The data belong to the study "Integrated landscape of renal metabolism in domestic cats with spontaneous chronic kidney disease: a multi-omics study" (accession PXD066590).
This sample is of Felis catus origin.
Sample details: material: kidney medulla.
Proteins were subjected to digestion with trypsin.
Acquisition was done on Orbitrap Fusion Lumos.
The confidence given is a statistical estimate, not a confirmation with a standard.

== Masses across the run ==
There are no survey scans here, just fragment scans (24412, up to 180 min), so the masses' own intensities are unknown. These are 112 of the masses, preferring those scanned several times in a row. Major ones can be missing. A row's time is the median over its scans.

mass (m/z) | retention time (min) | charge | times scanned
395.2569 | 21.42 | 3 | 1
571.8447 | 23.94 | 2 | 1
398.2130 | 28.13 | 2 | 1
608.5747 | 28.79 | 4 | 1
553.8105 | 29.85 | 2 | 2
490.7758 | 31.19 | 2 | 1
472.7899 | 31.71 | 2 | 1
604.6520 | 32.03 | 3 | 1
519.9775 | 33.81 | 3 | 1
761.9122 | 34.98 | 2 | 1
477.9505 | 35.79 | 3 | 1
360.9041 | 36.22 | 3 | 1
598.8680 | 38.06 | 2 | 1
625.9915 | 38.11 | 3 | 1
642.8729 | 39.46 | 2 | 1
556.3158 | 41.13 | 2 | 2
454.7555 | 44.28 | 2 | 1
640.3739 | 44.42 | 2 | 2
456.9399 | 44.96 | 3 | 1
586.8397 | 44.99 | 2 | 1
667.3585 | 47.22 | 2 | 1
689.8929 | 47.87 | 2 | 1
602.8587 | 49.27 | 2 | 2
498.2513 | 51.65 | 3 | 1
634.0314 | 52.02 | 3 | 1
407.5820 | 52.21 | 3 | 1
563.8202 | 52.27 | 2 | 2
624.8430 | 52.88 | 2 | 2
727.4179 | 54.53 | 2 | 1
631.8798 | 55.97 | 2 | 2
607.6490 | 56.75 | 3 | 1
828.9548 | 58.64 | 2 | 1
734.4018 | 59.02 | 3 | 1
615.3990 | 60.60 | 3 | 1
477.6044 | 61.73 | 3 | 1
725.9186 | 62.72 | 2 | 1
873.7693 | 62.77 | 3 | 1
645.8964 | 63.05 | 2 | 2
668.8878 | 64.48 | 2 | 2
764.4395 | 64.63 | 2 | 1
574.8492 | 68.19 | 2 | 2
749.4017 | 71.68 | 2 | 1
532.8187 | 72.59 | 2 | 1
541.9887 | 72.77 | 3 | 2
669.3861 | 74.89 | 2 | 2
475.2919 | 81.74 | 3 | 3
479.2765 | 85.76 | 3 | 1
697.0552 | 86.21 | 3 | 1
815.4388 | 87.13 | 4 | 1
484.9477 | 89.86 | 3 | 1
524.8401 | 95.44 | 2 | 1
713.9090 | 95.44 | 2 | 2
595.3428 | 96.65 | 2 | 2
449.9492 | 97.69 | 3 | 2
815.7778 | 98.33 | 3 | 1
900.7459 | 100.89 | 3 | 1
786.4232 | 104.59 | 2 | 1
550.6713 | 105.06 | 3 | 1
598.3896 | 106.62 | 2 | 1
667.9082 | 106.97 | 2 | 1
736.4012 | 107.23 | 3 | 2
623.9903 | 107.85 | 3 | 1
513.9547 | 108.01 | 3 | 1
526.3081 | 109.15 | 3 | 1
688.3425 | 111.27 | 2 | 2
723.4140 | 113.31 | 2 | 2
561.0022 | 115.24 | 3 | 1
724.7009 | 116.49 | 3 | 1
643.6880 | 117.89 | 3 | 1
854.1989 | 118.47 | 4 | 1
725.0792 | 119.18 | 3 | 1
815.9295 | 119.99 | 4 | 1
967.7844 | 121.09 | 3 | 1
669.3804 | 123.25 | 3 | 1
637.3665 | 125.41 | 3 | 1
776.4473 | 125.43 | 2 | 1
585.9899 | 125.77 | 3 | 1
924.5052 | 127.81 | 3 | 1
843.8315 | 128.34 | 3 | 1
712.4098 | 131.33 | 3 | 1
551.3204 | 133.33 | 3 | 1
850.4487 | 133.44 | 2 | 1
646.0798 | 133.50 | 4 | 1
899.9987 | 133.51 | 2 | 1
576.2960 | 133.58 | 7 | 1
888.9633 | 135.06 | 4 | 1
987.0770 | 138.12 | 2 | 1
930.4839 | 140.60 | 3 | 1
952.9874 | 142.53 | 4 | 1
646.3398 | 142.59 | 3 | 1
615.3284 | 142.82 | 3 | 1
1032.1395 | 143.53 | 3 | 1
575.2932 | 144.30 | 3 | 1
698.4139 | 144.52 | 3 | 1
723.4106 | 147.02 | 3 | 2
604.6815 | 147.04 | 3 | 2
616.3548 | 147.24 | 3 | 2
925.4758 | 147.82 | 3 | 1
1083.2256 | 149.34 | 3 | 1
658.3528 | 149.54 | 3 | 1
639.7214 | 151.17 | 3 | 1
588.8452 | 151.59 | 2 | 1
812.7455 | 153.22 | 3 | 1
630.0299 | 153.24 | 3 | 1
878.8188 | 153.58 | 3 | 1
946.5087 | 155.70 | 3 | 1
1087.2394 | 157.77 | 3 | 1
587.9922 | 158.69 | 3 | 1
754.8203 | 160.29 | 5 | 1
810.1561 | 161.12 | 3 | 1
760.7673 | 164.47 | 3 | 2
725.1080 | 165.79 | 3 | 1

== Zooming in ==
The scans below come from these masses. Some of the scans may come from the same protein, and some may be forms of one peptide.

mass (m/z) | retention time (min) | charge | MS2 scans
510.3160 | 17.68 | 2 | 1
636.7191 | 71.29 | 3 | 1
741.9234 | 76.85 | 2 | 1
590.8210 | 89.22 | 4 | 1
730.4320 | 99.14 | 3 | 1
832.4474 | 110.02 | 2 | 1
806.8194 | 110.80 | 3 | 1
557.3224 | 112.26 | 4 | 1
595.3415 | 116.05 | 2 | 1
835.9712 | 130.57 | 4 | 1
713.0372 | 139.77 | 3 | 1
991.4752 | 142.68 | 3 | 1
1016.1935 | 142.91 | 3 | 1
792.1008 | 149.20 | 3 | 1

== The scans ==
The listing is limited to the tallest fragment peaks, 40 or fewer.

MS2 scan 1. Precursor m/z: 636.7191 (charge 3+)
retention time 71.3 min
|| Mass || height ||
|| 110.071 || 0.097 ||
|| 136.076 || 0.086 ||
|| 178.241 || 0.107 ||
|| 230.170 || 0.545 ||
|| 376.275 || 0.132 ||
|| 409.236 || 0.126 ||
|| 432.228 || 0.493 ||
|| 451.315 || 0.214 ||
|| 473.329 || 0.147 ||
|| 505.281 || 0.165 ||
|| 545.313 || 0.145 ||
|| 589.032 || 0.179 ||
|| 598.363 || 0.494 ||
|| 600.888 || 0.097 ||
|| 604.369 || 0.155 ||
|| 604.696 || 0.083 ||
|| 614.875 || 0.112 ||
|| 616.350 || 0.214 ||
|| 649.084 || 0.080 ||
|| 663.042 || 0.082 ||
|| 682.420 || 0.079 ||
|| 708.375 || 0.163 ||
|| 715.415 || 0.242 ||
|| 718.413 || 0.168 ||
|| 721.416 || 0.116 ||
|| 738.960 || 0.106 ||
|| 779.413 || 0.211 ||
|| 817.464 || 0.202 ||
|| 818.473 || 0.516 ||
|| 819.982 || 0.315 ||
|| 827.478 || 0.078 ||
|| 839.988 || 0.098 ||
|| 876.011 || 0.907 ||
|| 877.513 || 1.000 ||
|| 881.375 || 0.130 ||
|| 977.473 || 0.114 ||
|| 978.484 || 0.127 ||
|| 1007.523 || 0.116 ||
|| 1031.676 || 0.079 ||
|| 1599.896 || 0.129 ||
Best candidate: [TMT6plex]-SDLYAVEAK[TMT6plex]K[TMT6plex]P (99%)
What each peak is: {"imm. Y": 136.076, "whole tag": 230.170, "b2": 432.228, "y4 2+": 451.315, "y2": 473.329, "b3": 545.313, "y7 2+": 600.888, "y8 2+": 682.420, "b4": 708.375, "b9 2+": 718.413, "y9 2+": 738.960, "b5": 779.413, "b7": 1007.523}

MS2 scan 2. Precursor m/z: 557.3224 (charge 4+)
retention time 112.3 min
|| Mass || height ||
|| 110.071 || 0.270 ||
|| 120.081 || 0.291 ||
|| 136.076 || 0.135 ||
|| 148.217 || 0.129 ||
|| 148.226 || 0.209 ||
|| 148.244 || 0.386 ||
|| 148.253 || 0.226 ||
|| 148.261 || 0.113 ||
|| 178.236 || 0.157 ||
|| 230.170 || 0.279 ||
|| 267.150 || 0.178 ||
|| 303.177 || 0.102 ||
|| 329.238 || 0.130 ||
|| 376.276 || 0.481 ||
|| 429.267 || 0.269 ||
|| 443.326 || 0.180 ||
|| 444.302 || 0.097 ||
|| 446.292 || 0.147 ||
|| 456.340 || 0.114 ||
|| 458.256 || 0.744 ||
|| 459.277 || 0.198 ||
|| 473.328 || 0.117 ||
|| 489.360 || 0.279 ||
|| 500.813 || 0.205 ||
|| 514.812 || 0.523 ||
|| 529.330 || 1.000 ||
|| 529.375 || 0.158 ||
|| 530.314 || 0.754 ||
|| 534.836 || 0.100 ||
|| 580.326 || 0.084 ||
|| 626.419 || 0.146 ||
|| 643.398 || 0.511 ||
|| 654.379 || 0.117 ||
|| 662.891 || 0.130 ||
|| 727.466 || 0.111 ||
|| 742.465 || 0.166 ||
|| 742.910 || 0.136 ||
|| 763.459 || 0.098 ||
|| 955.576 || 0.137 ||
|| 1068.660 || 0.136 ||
Best candidate: [TMT6plex]-TQAIVC[Carbamidomethyl]QQLDLTHLK[TMT6plex] (99%)
What each peak is: {"imm. H": 110.071, "whole tag": 230.170, "y1": 376.276, "b2": 459.277, "y2": 489.360, "b3": 530.314, "y7 2+": 534.836, "y3": 626.419, "b4": 643.398, "y9-NH3 2+": 654.379, "y9 2+": 662.891, "y4": 727.466, "b5": 742.465, "y10 2+": 742.910, "y6": 955.576, "y7": 1068.660}

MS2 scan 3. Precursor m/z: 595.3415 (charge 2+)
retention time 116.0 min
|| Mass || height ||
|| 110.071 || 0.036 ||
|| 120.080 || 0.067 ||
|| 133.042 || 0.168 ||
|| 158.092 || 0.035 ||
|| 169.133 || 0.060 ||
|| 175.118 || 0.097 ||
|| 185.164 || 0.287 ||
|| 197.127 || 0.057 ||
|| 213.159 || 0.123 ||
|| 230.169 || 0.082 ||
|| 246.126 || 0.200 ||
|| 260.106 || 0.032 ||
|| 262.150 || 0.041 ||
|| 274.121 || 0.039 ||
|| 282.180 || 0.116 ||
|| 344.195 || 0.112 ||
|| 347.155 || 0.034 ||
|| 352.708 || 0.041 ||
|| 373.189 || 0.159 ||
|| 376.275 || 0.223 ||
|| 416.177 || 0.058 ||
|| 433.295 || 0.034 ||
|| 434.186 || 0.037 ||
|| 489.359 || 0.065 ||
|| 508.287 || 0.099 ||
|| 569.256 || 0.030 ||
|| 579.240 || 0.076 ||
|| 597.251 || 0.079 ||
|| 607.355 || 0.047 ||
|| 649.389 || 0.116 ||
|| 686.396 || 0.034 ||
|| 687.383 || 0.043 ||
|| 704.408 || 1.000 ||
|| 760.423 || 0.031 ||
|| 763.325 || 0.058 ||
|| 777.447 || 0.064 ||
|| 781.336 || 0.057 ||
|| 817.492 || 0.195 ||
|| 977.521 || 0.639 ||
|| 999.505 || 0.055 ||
Best candidate: no reliable match

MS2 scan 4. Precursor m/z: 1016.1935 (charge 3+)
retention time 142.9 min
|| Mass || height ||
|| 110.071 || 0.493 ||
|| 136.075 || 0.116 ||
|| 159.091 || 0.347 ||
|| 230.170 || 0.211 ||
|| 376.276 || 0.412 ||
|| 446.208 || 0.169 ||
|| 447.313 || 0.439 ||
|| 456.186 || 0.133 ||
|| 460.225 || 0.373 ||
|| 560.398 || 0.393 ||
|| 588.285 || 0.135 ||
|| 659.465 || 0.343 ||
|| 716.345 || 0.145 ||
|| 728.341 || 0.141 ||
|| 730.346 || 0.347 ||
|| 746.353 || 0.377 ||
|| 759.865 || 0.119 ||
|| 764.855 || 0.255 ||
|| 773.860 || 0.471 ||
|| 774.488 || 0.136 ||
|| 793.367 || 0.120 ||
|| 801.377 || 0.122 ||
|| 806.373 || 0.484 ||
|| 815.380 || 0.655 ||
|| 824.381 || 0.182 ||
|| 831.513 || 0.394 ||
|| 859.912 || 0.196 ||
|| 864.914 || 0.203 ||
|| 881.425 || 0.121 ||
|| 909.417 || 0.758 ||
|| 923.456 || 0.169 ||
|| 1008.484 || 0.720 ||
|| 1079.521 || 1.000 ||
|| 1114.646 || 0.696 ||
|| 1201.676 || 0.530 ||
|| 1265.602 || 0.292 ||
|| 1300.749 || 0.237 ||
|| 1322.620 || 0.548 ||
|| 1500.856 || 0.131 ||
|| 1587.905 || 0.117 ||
Best candidate: [TMT6plex]-DDQASYVAWGHSTVVSPWGDVLAK[TMT6plex] (99%)
What each peak is: {"imm. H": 110.071, "imm. Y": 136.075, "imm. W": 159.091, "whole tag": 230.170, "y1": 376.276, "y2": 447.313, "internal PWGD": 456.186, "b2": 460.225, "y3": 560.398, "b3": 588.285, "y4": 659.465, "b5-H2O": 728.341, "b11 2+": 730.346, "b5": 746.353, "b12-H2O 2+": 764.855, "b12 2+": 773.860, "y5": 774.488, "b13-H2O 2+": 815.380, "b13 2+": 824.381, "y6": 831.513, "b14-H2O 2+": 864.914, "a6": 881.425, "b6": 909.417, "b15 2+": 923.456, "b7": 1008.484, "b8": 1079.521, "y8": 1114.646, "y9": 1201.676, "b9": 1265.602, "y10": 1300.749, "b10": 1322.620, "y12": 1500.856, "y13": 1587.905}

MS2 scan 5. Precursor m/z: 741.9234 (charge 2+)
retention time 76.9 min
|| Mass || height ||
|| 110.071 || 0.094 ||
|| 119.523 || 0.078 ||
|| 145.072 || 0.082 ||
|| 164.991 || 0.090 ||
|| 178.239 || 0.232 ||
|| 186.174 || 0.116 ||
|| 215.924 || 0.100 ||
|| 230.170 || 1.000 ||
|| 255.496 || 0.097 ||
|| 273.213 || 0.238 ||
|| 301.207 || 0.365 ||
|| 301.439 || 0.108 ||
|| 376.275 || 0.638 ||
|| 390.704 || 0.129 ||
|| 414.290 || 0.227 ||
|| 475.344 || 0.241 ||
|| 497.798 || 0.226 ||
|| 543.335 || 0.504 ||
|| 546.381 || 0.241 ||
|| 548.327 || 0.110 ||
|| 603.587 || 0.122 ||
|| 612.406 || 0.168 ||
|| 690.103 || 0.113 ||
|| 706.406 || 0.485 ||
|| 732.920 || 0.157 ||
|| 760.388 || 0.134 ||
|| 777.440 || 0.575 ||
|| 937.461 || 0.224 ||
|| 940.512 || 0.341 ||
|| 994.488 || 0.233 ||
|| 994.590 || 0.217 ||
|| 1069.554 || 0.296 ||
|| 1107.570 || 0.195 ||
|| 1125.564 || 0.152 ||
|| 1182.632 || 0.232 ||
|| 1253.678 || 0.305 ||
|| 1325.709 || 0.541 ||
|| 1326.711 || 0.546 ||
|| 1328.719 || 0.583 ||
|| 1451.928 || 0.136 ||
Best candidate: [TMT6plex]-ALEYAC[Carbamidomethyl]GIK[TMT6plex] (99%)
What each peak is: {"whole tag": 230.170, "a1": 273.213, "b1": 301.207, "y1": 376.275, "b2": 414.290, "b3": 543.335, "y3": 546.381, "prec-H2O 2+": 732.920, "b5": 777.440, "b6": 937.461, "y6": 940.512, "b7": 994.488, "y7": 1069.554, "b8": 1107.570, "y8": 1182.632}

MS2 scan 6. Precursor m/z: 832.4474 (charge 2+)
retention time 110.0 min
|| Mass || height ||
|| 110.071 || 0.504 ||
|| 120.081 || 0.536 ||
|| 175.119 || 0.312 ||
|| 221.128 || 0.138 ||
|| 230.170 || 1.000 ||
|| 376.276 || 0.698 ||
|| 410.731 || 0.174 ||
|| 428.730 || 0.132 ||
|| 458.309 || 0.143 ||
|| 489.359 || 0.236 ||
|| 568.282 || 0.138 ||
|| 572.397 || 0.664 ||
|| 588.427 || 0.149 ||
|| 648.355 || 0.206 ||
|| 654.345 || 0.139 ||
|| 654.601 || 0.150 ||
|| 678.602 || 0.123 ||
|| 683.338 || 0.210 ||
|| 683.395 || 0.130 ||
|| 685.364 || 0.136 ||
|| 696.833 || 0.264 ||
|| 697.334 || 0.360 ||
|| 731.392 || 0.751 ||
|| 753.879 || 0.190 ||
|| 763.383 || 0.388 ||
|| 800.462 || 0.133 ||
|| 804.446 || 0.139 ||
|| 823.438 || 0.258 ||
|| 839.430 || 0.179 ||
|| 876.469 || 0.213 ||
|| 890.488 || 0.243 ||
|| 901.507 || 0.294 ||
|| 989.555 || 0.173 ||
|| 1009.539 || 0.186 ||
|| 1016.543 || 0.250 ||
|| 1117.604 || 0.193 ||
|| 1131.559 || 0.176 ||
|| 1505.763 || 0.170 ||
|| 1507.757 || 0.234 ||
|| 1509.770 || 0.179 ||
Best candidate: [TMT6plex]-GFVDDIIQPSSTR (99%)
What each peak is: {"imm. F": 120.081, "y1": 175.119, "whole tag": 230.170, "b4": 648.355, "b5": 763.383, "prec-H2O 2+": 823.438, "b6": 876.469, "y8": 901.507, "b7": 989.555, "y9": 1016.543, "b8": 1117.604, "y10": 1131.559}

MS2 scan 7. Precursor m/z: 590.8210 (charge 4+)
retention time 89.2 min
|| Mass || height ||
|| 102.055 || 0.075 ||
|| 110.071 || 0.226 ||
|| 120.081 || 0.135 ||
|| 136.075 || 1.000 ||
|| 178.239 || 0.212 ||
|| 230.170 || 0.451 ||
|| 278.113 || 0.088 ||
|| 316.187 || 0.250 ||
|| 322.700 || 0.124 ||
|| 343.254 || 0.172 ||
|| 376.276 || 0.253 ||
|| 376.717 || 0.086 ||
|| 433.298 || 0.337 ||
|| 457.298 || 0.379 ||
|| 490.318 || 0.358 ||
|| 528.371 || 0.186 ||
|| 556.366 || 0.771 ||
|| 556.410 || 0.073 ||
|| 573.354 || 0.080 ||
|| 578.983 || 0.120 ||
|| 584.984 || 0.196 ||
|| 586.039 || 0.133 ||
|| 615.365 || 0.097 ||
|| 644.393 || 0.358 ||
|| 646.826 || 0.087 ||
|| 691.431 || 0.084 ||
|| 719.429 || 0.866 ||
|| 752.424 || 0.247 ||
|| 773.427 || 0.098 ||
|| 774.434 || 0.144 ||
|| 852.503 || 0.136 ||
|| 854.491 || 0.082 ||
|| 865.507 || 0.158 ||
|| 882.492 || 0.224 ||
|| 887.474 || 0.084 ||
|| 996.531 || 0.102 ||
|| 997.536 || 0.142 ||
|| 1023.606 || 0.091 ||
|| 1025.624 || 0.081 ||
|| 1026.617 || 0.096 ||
Best candidate: [TMT6plex]-LENNFDDIK[TMT6plex]HTTLGER (50%) or [TMT6plex]-INVYYNEATGNK[TMT6plex]YVPR via the M+1 peak (5%) or none of these (45%)
Different peptides fit this precursor.
What each peak is (top candidate): {"imm. E": 102.055, "imm. H": 110.071, "imm. F": 120.081, "whole tag": 230.170, "b1": 343.254, "b9 2+": 774.434}

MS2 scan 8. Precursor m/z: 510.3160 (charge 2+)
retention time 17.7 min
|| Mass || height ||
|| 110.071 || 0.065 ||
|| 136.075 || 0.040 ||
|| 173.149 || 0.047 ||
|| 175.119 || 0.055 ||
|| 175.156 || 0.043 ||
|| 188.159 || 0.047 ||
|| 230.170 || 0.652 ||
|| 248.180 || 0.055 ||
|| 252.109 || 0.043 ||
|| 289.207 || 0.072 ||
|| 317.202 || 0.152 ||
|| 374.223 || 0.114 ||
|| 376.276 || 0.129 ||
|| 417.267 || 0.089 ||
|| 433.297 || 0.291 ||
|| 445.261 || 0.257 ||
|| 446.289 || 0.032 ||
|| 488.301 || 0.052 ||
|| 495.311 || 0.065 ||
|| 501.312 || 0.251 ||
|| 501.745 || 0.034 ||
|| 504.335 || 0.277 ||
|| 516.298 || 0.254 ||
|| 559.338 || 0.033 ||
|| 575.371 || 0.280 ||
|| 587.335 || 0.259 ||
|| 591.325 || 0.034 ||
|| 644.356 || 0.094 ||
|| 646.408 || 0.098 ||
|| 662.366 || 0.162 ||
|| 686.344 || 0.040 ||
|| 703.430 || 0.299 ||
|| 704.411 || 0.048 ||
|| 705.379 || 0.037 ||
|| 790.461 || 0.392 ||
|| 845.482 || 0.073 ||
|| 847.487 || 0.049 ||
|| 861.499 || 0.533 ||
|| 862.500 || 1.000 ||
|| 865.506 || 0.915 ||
Best candidate: [TMT6plex]-SGAAAGK[TMT6plex] (99%)
What each peak is: {"whole tag": 230.170, "a1": 289.207, "b1": 317.202, "b2": 374.223, "y1": 376.276, "a3": 417.267, "y2": 433.297, "b3": 445.261, "a4": 488.301, "prec-H2O 2+": 501.312, "y3": 504.335, "b4": 516.298, "a5": 559.338, "y4": 575.371, "b5": 587.335, "b6": 644.356, "y5": 646.408, "y6": 703.430}

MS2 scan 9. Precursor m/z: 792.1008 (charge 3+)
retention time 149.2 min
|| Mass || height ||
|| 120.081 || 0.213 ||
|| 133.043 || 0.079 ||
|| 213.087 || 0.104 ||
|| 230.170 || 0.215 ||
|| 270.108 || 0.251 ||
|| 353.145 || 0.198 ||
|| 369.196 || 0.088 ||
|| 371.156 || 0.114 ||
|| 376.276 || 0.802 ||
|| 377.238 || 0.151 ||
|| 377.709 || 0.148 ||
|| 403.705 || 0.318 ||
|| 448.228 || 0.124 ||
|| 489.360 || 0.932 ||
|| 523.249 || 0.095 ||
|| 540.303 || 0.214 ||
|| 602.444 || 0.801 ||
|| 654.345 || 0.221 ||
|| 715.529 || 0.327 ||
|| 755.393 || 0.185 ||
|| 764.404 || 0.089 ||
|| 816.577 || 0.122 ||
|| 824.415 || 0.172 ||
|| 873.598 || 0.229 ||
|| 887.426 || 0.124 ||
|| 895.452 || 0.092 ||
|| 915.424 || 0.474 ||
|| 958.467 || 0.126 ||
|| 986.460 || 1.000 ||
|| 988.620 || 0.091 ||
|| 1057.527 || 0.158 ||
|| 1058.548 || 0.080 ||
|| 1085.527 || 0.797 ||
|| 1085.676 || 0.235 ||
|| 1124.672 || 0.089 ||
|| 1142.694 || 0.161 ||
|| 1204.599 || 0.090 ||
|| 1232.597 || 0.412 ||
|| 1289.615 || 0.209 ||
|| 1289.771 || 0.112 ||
Best candidate: [TMT6plex]-FYNTC[Carbamidomethyl]AVFGPDGTLLIK[TMT6plex] (99%)
What each peak is: {"imm. F": 120.081, "imm. C(cam)": 133.043, "internal PD": 213.087, "whole tag": 230.170, "internal GPD": 270.108, "internal PDGT": 371.156, "y1": 376.276, "b1": 377.238, "y2": 489.360, "b2": 540.303, "y3": 602.444, "b3": 654.345, "y4": 715.529, "b4": 755.393, "y5": 816.577, "y6": 873.598, "a5": 887.426, "b5": 915.424, "a6": 958.467, "b6": 986.460, "y7": 988.620, "a7": 1057.527, "b7": 1085.527, "y8": 1085.676, "y9": 1142.694, "a8": 1204.599, "b8": 1232.597, "b9": 1289.615, "y10": 1289.771}

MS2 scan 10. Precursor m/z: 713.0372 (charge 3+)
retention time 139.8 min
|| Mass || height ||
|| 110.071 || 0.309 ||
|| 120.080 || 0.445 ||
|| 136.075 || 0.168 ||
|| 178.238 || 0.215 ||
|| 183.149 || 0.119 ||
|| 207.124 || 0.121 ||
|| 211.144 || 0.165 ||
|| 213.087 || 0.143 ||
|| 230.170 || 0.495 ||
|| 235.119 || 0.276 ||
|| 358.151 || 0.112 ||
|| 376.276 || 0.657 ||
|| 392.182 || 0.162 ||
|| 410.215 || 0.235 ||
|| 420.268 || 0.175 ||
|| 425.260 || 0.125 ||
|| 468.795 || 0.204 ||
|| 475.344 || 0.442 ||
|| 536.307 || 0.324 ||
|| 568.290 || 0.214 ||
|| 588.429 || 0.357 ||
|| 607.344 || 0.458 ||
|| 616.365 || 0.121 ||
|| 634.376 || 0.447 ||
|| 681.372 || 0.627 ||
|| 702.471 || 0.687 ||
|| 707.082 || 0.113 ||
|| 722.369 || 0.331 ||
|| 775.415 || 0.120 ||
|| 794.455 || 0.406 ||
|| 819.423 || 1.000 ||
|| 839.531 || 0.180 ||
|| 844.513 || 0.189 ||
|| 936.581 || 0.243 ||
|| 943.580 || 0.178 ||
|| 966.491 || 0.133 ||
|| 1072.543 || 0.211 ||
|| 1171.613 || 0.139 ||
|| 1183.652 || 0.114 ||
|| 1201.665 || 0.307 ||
Best candidate: HGYPLIIYDVFPDAC[Carbamidomethyl]K[TMT6plex] (99%)
What each peak is: {"imm. H": 110.071, "imm. F": 120.080, "imm. Y": 136.075, "internal PL-CO": 183.149, "internal PL": 211.144, "internal PD": 213.087, "whole tag": 230.170, "b3": 358.151, "y1": 376.276, "internal IYD": 392.182, "y5 2+": 410.215, "y2": 536.307, "b5": 568.290, "y3": 607.344, "b6": 681.372, "y4": 722.369, "b7": 794.455, "y5": 819.423, "y6": 966.491, "b9": 1072.543, "b10": 1171.613}

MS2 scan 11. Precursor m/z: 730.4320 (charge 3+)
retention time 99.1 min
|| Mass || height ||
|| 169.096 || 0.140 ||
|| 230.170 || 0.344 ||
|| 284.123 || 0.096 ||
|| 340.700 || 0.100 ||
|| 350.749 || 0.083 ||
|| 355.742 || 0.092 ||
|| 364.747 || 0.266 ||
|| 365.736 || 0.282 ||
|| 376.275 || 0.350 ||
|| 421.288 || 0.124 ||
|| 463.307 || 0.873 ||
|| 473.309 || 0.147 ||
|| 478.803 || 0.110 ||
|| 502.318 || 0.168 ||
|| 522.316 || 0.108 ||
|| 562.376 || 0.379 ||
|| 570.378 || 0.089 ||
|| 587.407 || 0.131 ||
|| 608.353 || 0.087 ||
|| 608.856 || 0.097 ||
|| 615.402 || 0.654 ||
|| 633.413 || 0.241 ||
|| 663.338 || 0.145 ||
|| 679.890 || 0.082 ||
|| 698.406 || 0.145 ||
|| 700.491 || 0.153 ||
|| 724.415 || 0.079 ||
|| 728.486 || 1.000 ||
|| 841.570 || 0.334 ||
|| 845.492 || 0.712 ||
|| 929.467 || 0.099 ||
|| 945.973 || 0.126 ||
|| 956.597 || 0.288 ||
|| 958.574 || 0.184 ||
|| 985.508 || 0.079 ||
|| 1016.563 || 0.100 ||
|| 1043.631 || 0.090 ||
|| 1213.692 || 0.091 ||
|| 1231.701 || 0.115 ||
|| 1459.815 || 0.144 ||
Best candidate: K[TMT6plex]GSLLIDSSTIDPAVSK[TMT6plex] (95%)
What each peak is: {"internal PA": 169.096, "whole tag": 230.170, "internal DPA": 284.123, "b5-H2O 2+": 355.742, "b5 2+": 364.747, "y5 2+": 365.736, "y1": 376.275, "b6 2+": 421.288, "y2": 463.307, "b7 2+": 478.803, "b3": 502.318, "b8 2+": 522.316, "y3": 562.376, "a4": 587.407, "b4": 615.402, "y4": 633.413, "a5": 700.491, "b5": 728.486, "b6": 841.570, "y6": 845.492, "b7": 956.597, "y7": 958.574, "b8": 1043.631, "b10-H2O": 1213.692, "b10": 1231.701, "b12": 1459.815}

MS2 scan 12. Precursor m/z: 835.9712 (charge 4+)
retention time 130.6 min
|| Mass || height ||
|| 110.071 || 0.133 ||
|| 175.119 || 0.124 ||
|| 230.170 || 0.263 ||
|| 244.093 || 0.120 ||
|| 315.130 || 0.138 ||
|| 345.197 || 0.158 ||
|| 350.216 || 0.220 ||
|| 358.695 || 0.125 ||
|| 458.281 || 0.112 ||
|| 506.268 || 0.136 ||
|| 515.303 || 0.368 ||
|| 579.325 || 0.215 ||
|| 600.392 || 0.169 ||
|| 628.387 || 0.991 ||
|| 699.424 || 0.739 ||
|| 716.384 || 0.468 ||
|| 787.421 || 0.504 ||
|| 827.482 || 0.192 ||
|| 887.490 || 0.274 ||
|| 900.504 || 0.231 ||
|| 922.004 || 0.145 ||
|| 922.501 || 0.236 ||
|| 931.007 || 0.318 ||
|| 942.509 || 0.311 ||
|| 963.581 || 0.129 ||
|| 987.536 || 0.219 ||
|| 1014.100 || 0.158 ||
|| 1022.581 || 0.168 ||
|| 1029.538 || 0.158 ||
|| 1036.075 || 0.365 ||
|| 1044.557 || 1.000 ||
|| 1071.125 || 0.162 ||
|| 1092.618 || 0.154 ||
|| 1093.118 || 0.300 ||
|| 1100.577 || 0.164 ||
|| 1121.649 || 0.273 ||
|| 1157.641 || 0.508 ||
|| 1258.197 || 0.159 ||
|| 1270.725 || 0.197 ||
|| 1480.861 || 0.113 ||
Best candidate: [TMT6plex]-DLGLAQDSATNTK[TMT6plex]SPILLGSLAHQIYR (99%)
What each peak is: {"imm. H": 110.071, "y1": 175.119, "whole tag": 230.170, "internal QD": 244.093, "internal AQD": 315.130, "b1": 345.197, "y5 2+": 358.695, "b2": 458.281, "b3": 515.303, "y4": 579.325, "a4": 600.392, "b4": 628.387, "b5": 699.424, "y5": 716.384, "y6": 787.421, "b6": 827.482, "b13 2+": 887.490, "y7": 900.504, "b14-H2O 2+": 922.004, "b14-NH3 2+": 922.501, "b14 2+": 931.007, "b7": 942.509, "y8": 987.536, "b8": 1029.538, "b16 2+": 1036.075, "y9": 1044.557, "b17 2+": 1092.618, "b17 2+ isotope": 1093.118, "b9": 1100.577, "y10": 1157.641, "y11": 1270.725, "y13": 1480.861}

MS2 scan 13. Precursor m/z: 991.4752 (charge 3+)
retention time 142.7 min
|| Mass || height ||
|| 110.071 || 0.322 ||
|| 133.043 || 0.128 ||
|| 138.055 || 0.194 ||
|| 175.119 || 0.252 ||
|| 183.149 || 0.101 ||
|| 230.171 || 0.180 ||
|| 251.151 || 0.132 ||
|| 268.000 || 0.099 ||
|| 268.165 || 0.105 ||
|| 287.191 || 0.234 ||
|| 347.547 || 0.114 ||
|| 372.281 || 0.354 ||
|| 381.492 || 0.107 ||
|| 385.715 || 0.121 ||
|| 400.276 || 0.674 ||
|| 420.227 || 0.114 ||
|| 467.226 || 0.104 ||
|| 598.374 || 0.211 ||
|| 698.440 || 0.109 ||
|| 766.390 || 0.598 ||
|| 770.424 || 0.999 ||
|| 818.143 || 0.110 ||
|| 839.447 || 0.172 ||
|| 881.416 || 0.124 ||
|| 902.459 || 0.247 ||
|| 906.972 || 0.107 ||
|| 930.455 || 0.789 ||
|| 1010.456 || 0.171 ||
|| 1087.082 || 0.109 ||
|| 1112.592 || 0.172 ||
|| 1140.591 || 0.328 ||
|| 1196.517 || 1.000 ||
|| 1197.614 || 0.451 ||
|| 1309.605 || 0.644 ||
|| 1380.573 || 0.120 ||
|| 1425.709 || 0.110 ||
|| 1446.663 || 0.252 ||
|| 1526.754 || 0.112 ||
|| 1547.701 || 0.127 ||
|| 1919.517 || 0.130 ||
Best candidate: [TMT6plex]-GLPTGDC[Carbamidomethyl]PLGPMTHLGEEDWLYER (99%)
What each peak is: {"imm. H": 110.071, "imm. C(cam)": 133.043, "y1": 175.119, "whole tag": 230.171, "internal HL": 251.151, "internal PLG": 268.165, "b1": 287.191, "a2": 372.281, "b2": 400.276, "y3": 467.226, "b4": 598.374, "y5": 766.390, "b6": 770.424, "y6": 881.416, "a7": 902.459, "b7": 930.455, "y7": 1010.456, "a9": 1112.592, "b9": 1140.591, "y9": 1196.517, "b10": 1197.614, "y10": 1309.605, "b12": 1425.709, "y11": 1446.663, "b13": 1526.754, "y12": 1547.701}

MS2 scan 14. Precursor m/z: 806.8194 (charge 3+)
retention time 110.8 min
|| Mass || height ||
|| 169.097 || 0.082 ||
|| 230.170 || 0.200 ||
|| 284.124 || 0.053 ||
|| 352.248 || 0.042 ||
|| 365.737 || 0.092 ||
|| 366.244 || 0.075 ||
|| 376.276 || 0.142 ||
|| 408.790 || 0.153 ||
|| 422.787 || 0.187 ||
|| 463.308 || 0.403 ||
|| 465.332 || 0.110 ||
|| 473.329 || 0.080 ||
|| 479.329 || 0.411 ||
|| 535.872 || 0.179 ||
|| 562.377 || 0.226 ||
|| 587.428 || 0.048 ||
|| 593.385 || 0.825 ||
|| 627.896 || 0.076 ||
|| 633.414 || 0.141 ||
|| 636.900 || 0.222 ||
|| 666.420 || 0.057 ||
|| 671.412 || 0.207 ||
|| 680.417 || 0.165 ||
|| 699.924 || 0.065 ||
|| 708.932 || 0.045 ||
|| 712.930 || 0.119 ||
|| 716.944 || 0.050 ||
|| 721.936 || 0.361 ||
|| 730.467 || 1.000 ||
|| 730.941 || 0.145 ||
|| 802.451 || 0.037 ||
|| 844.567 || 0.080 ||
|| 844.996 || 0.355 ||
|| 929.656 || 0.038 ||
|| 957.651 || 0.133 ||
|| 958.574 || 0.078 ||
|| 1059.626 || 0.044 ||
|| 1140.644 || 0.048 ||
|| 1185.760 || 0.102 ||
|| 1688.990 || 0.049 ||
Relative to scan 11, this peptide measures about 229.16 Da heavier. Shared peaks include that scan's y1, y2, y3, y4, y5 2+ and y7. Shifted by that mass, divided by the ion's charge: that scan's b4 to 844.567, b5 to 957.651, b5 2+ to 479.329, b6 2+ to 535.872, b7 to 1185.760.
Best candidate: [TMT6plex]-K[TMT6plex]GSLLIDSSTIDPAVSK[TMT6plex] (99%)
What each peak is: {"internal PA": 169.097, "whole tag": 230.170, "internal DPA": 284.124, "y5 2+": 365.737, "b3 2+": 366.244, "y1": 376.276, "b4 2+": 422.787, "y2": 463.308, "b5 2+": 479.329, "b6 2+": 535.872, "y3": 562.377, "b1": 587.428, "b7 2+": 593.385, "b8-H2O 2+": 627.896, "y4": 633.414, "b8 2+": 636.900, "b9-H2O 2+": 671.412, "b9 2+": 680.417, "b10-H2O 2+": 721.936, "y5": 730.467, "b10 2+": 730.941, "b4": 844.567, "b12 2+": 844.996, "a5": 929.656, "b5": 957.651, "y7": 958.574, "y8": 1059.626, "b7": 1185.760, "b12": 1688.990}

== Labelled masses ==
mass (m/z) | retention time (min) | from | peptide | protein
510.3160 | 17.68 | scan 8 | [TMT6plex]-SGAAAGK[TMT6plex] | H1-3
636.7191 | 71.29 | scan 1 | [TMT6plex]-SDLYAVEAK[TMT6plex]K[TMT6plex]P | NIT2
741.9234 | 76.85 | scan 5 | [TMT6plex]-ALEYAC[Carbamidomethyl]GIK[TMT6plex] | LHPP
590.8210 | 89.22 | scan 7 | [TMT6plex]-LENNFDDIK[TMT6plex]HTTLGER (uncertain) | DPYD, if the peptide is right
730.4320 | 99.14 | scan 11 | K[TMT6plex]GSLLIDSSTIDPAVSK[TMT6plex] | HIBADH
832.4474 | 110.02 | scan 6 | [TMT6plex]-GFVDDIIQPSSTR | PCCB
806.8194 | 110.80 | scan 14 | [TMT6plex]-K[TMT6plex]GSLLIDSSTIDPAVSK[TMT6plex] | HIBADH
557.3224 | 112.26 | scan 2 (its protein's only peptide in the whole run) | [TMT6plex]-TQAIVC[Carbamidomethyl]QQLDLTHLK[TMT6plex] | PSMC3 (rests on one peptide)
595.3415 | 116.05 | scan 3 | unassigned | -
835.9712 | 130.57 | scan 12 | [TMT6plex]-DLGLAQDSATNTK[TMT6plex]SPILLGSLAHQIYR | HIBADH
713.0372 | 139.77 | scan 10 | HGYPLIIYDVFPDAC[Carbamidomethyl]K[TMT6plex] | HIBADH
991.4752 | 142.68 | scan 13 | [TMT6plex]-GLPTGDC[Carbamidomethyl]PLGPMTHLGEEDWLYER | PNPO
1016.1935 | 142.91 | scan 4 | [TMT6plex]-DDQASYVAWGHSTVVSPWGDVLAK[TMT6plex] | NIT2
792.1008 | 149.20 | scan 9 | [TMT6plex]-FYNTC[Carbamidomethyl]AVFGPDGTLLIK[TMT6plex] | NIT2

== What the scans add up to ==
- Scans 1, 4 and 9: 3 peptides of Omega-amidase NIT2 (NIT2, A0ABI7X8I0). These scans cover residues 91-107, 209-232 and 264-274 of its 274 residues.
- Scans 10, 11, 12 and 14: 3 peptides of 3-hydroxyisobutyrate dehydrogenase (HIBADH, A0ABI7XB76). These scans cover residues 61-76, 125-141 and 285-311 of its 336 residues.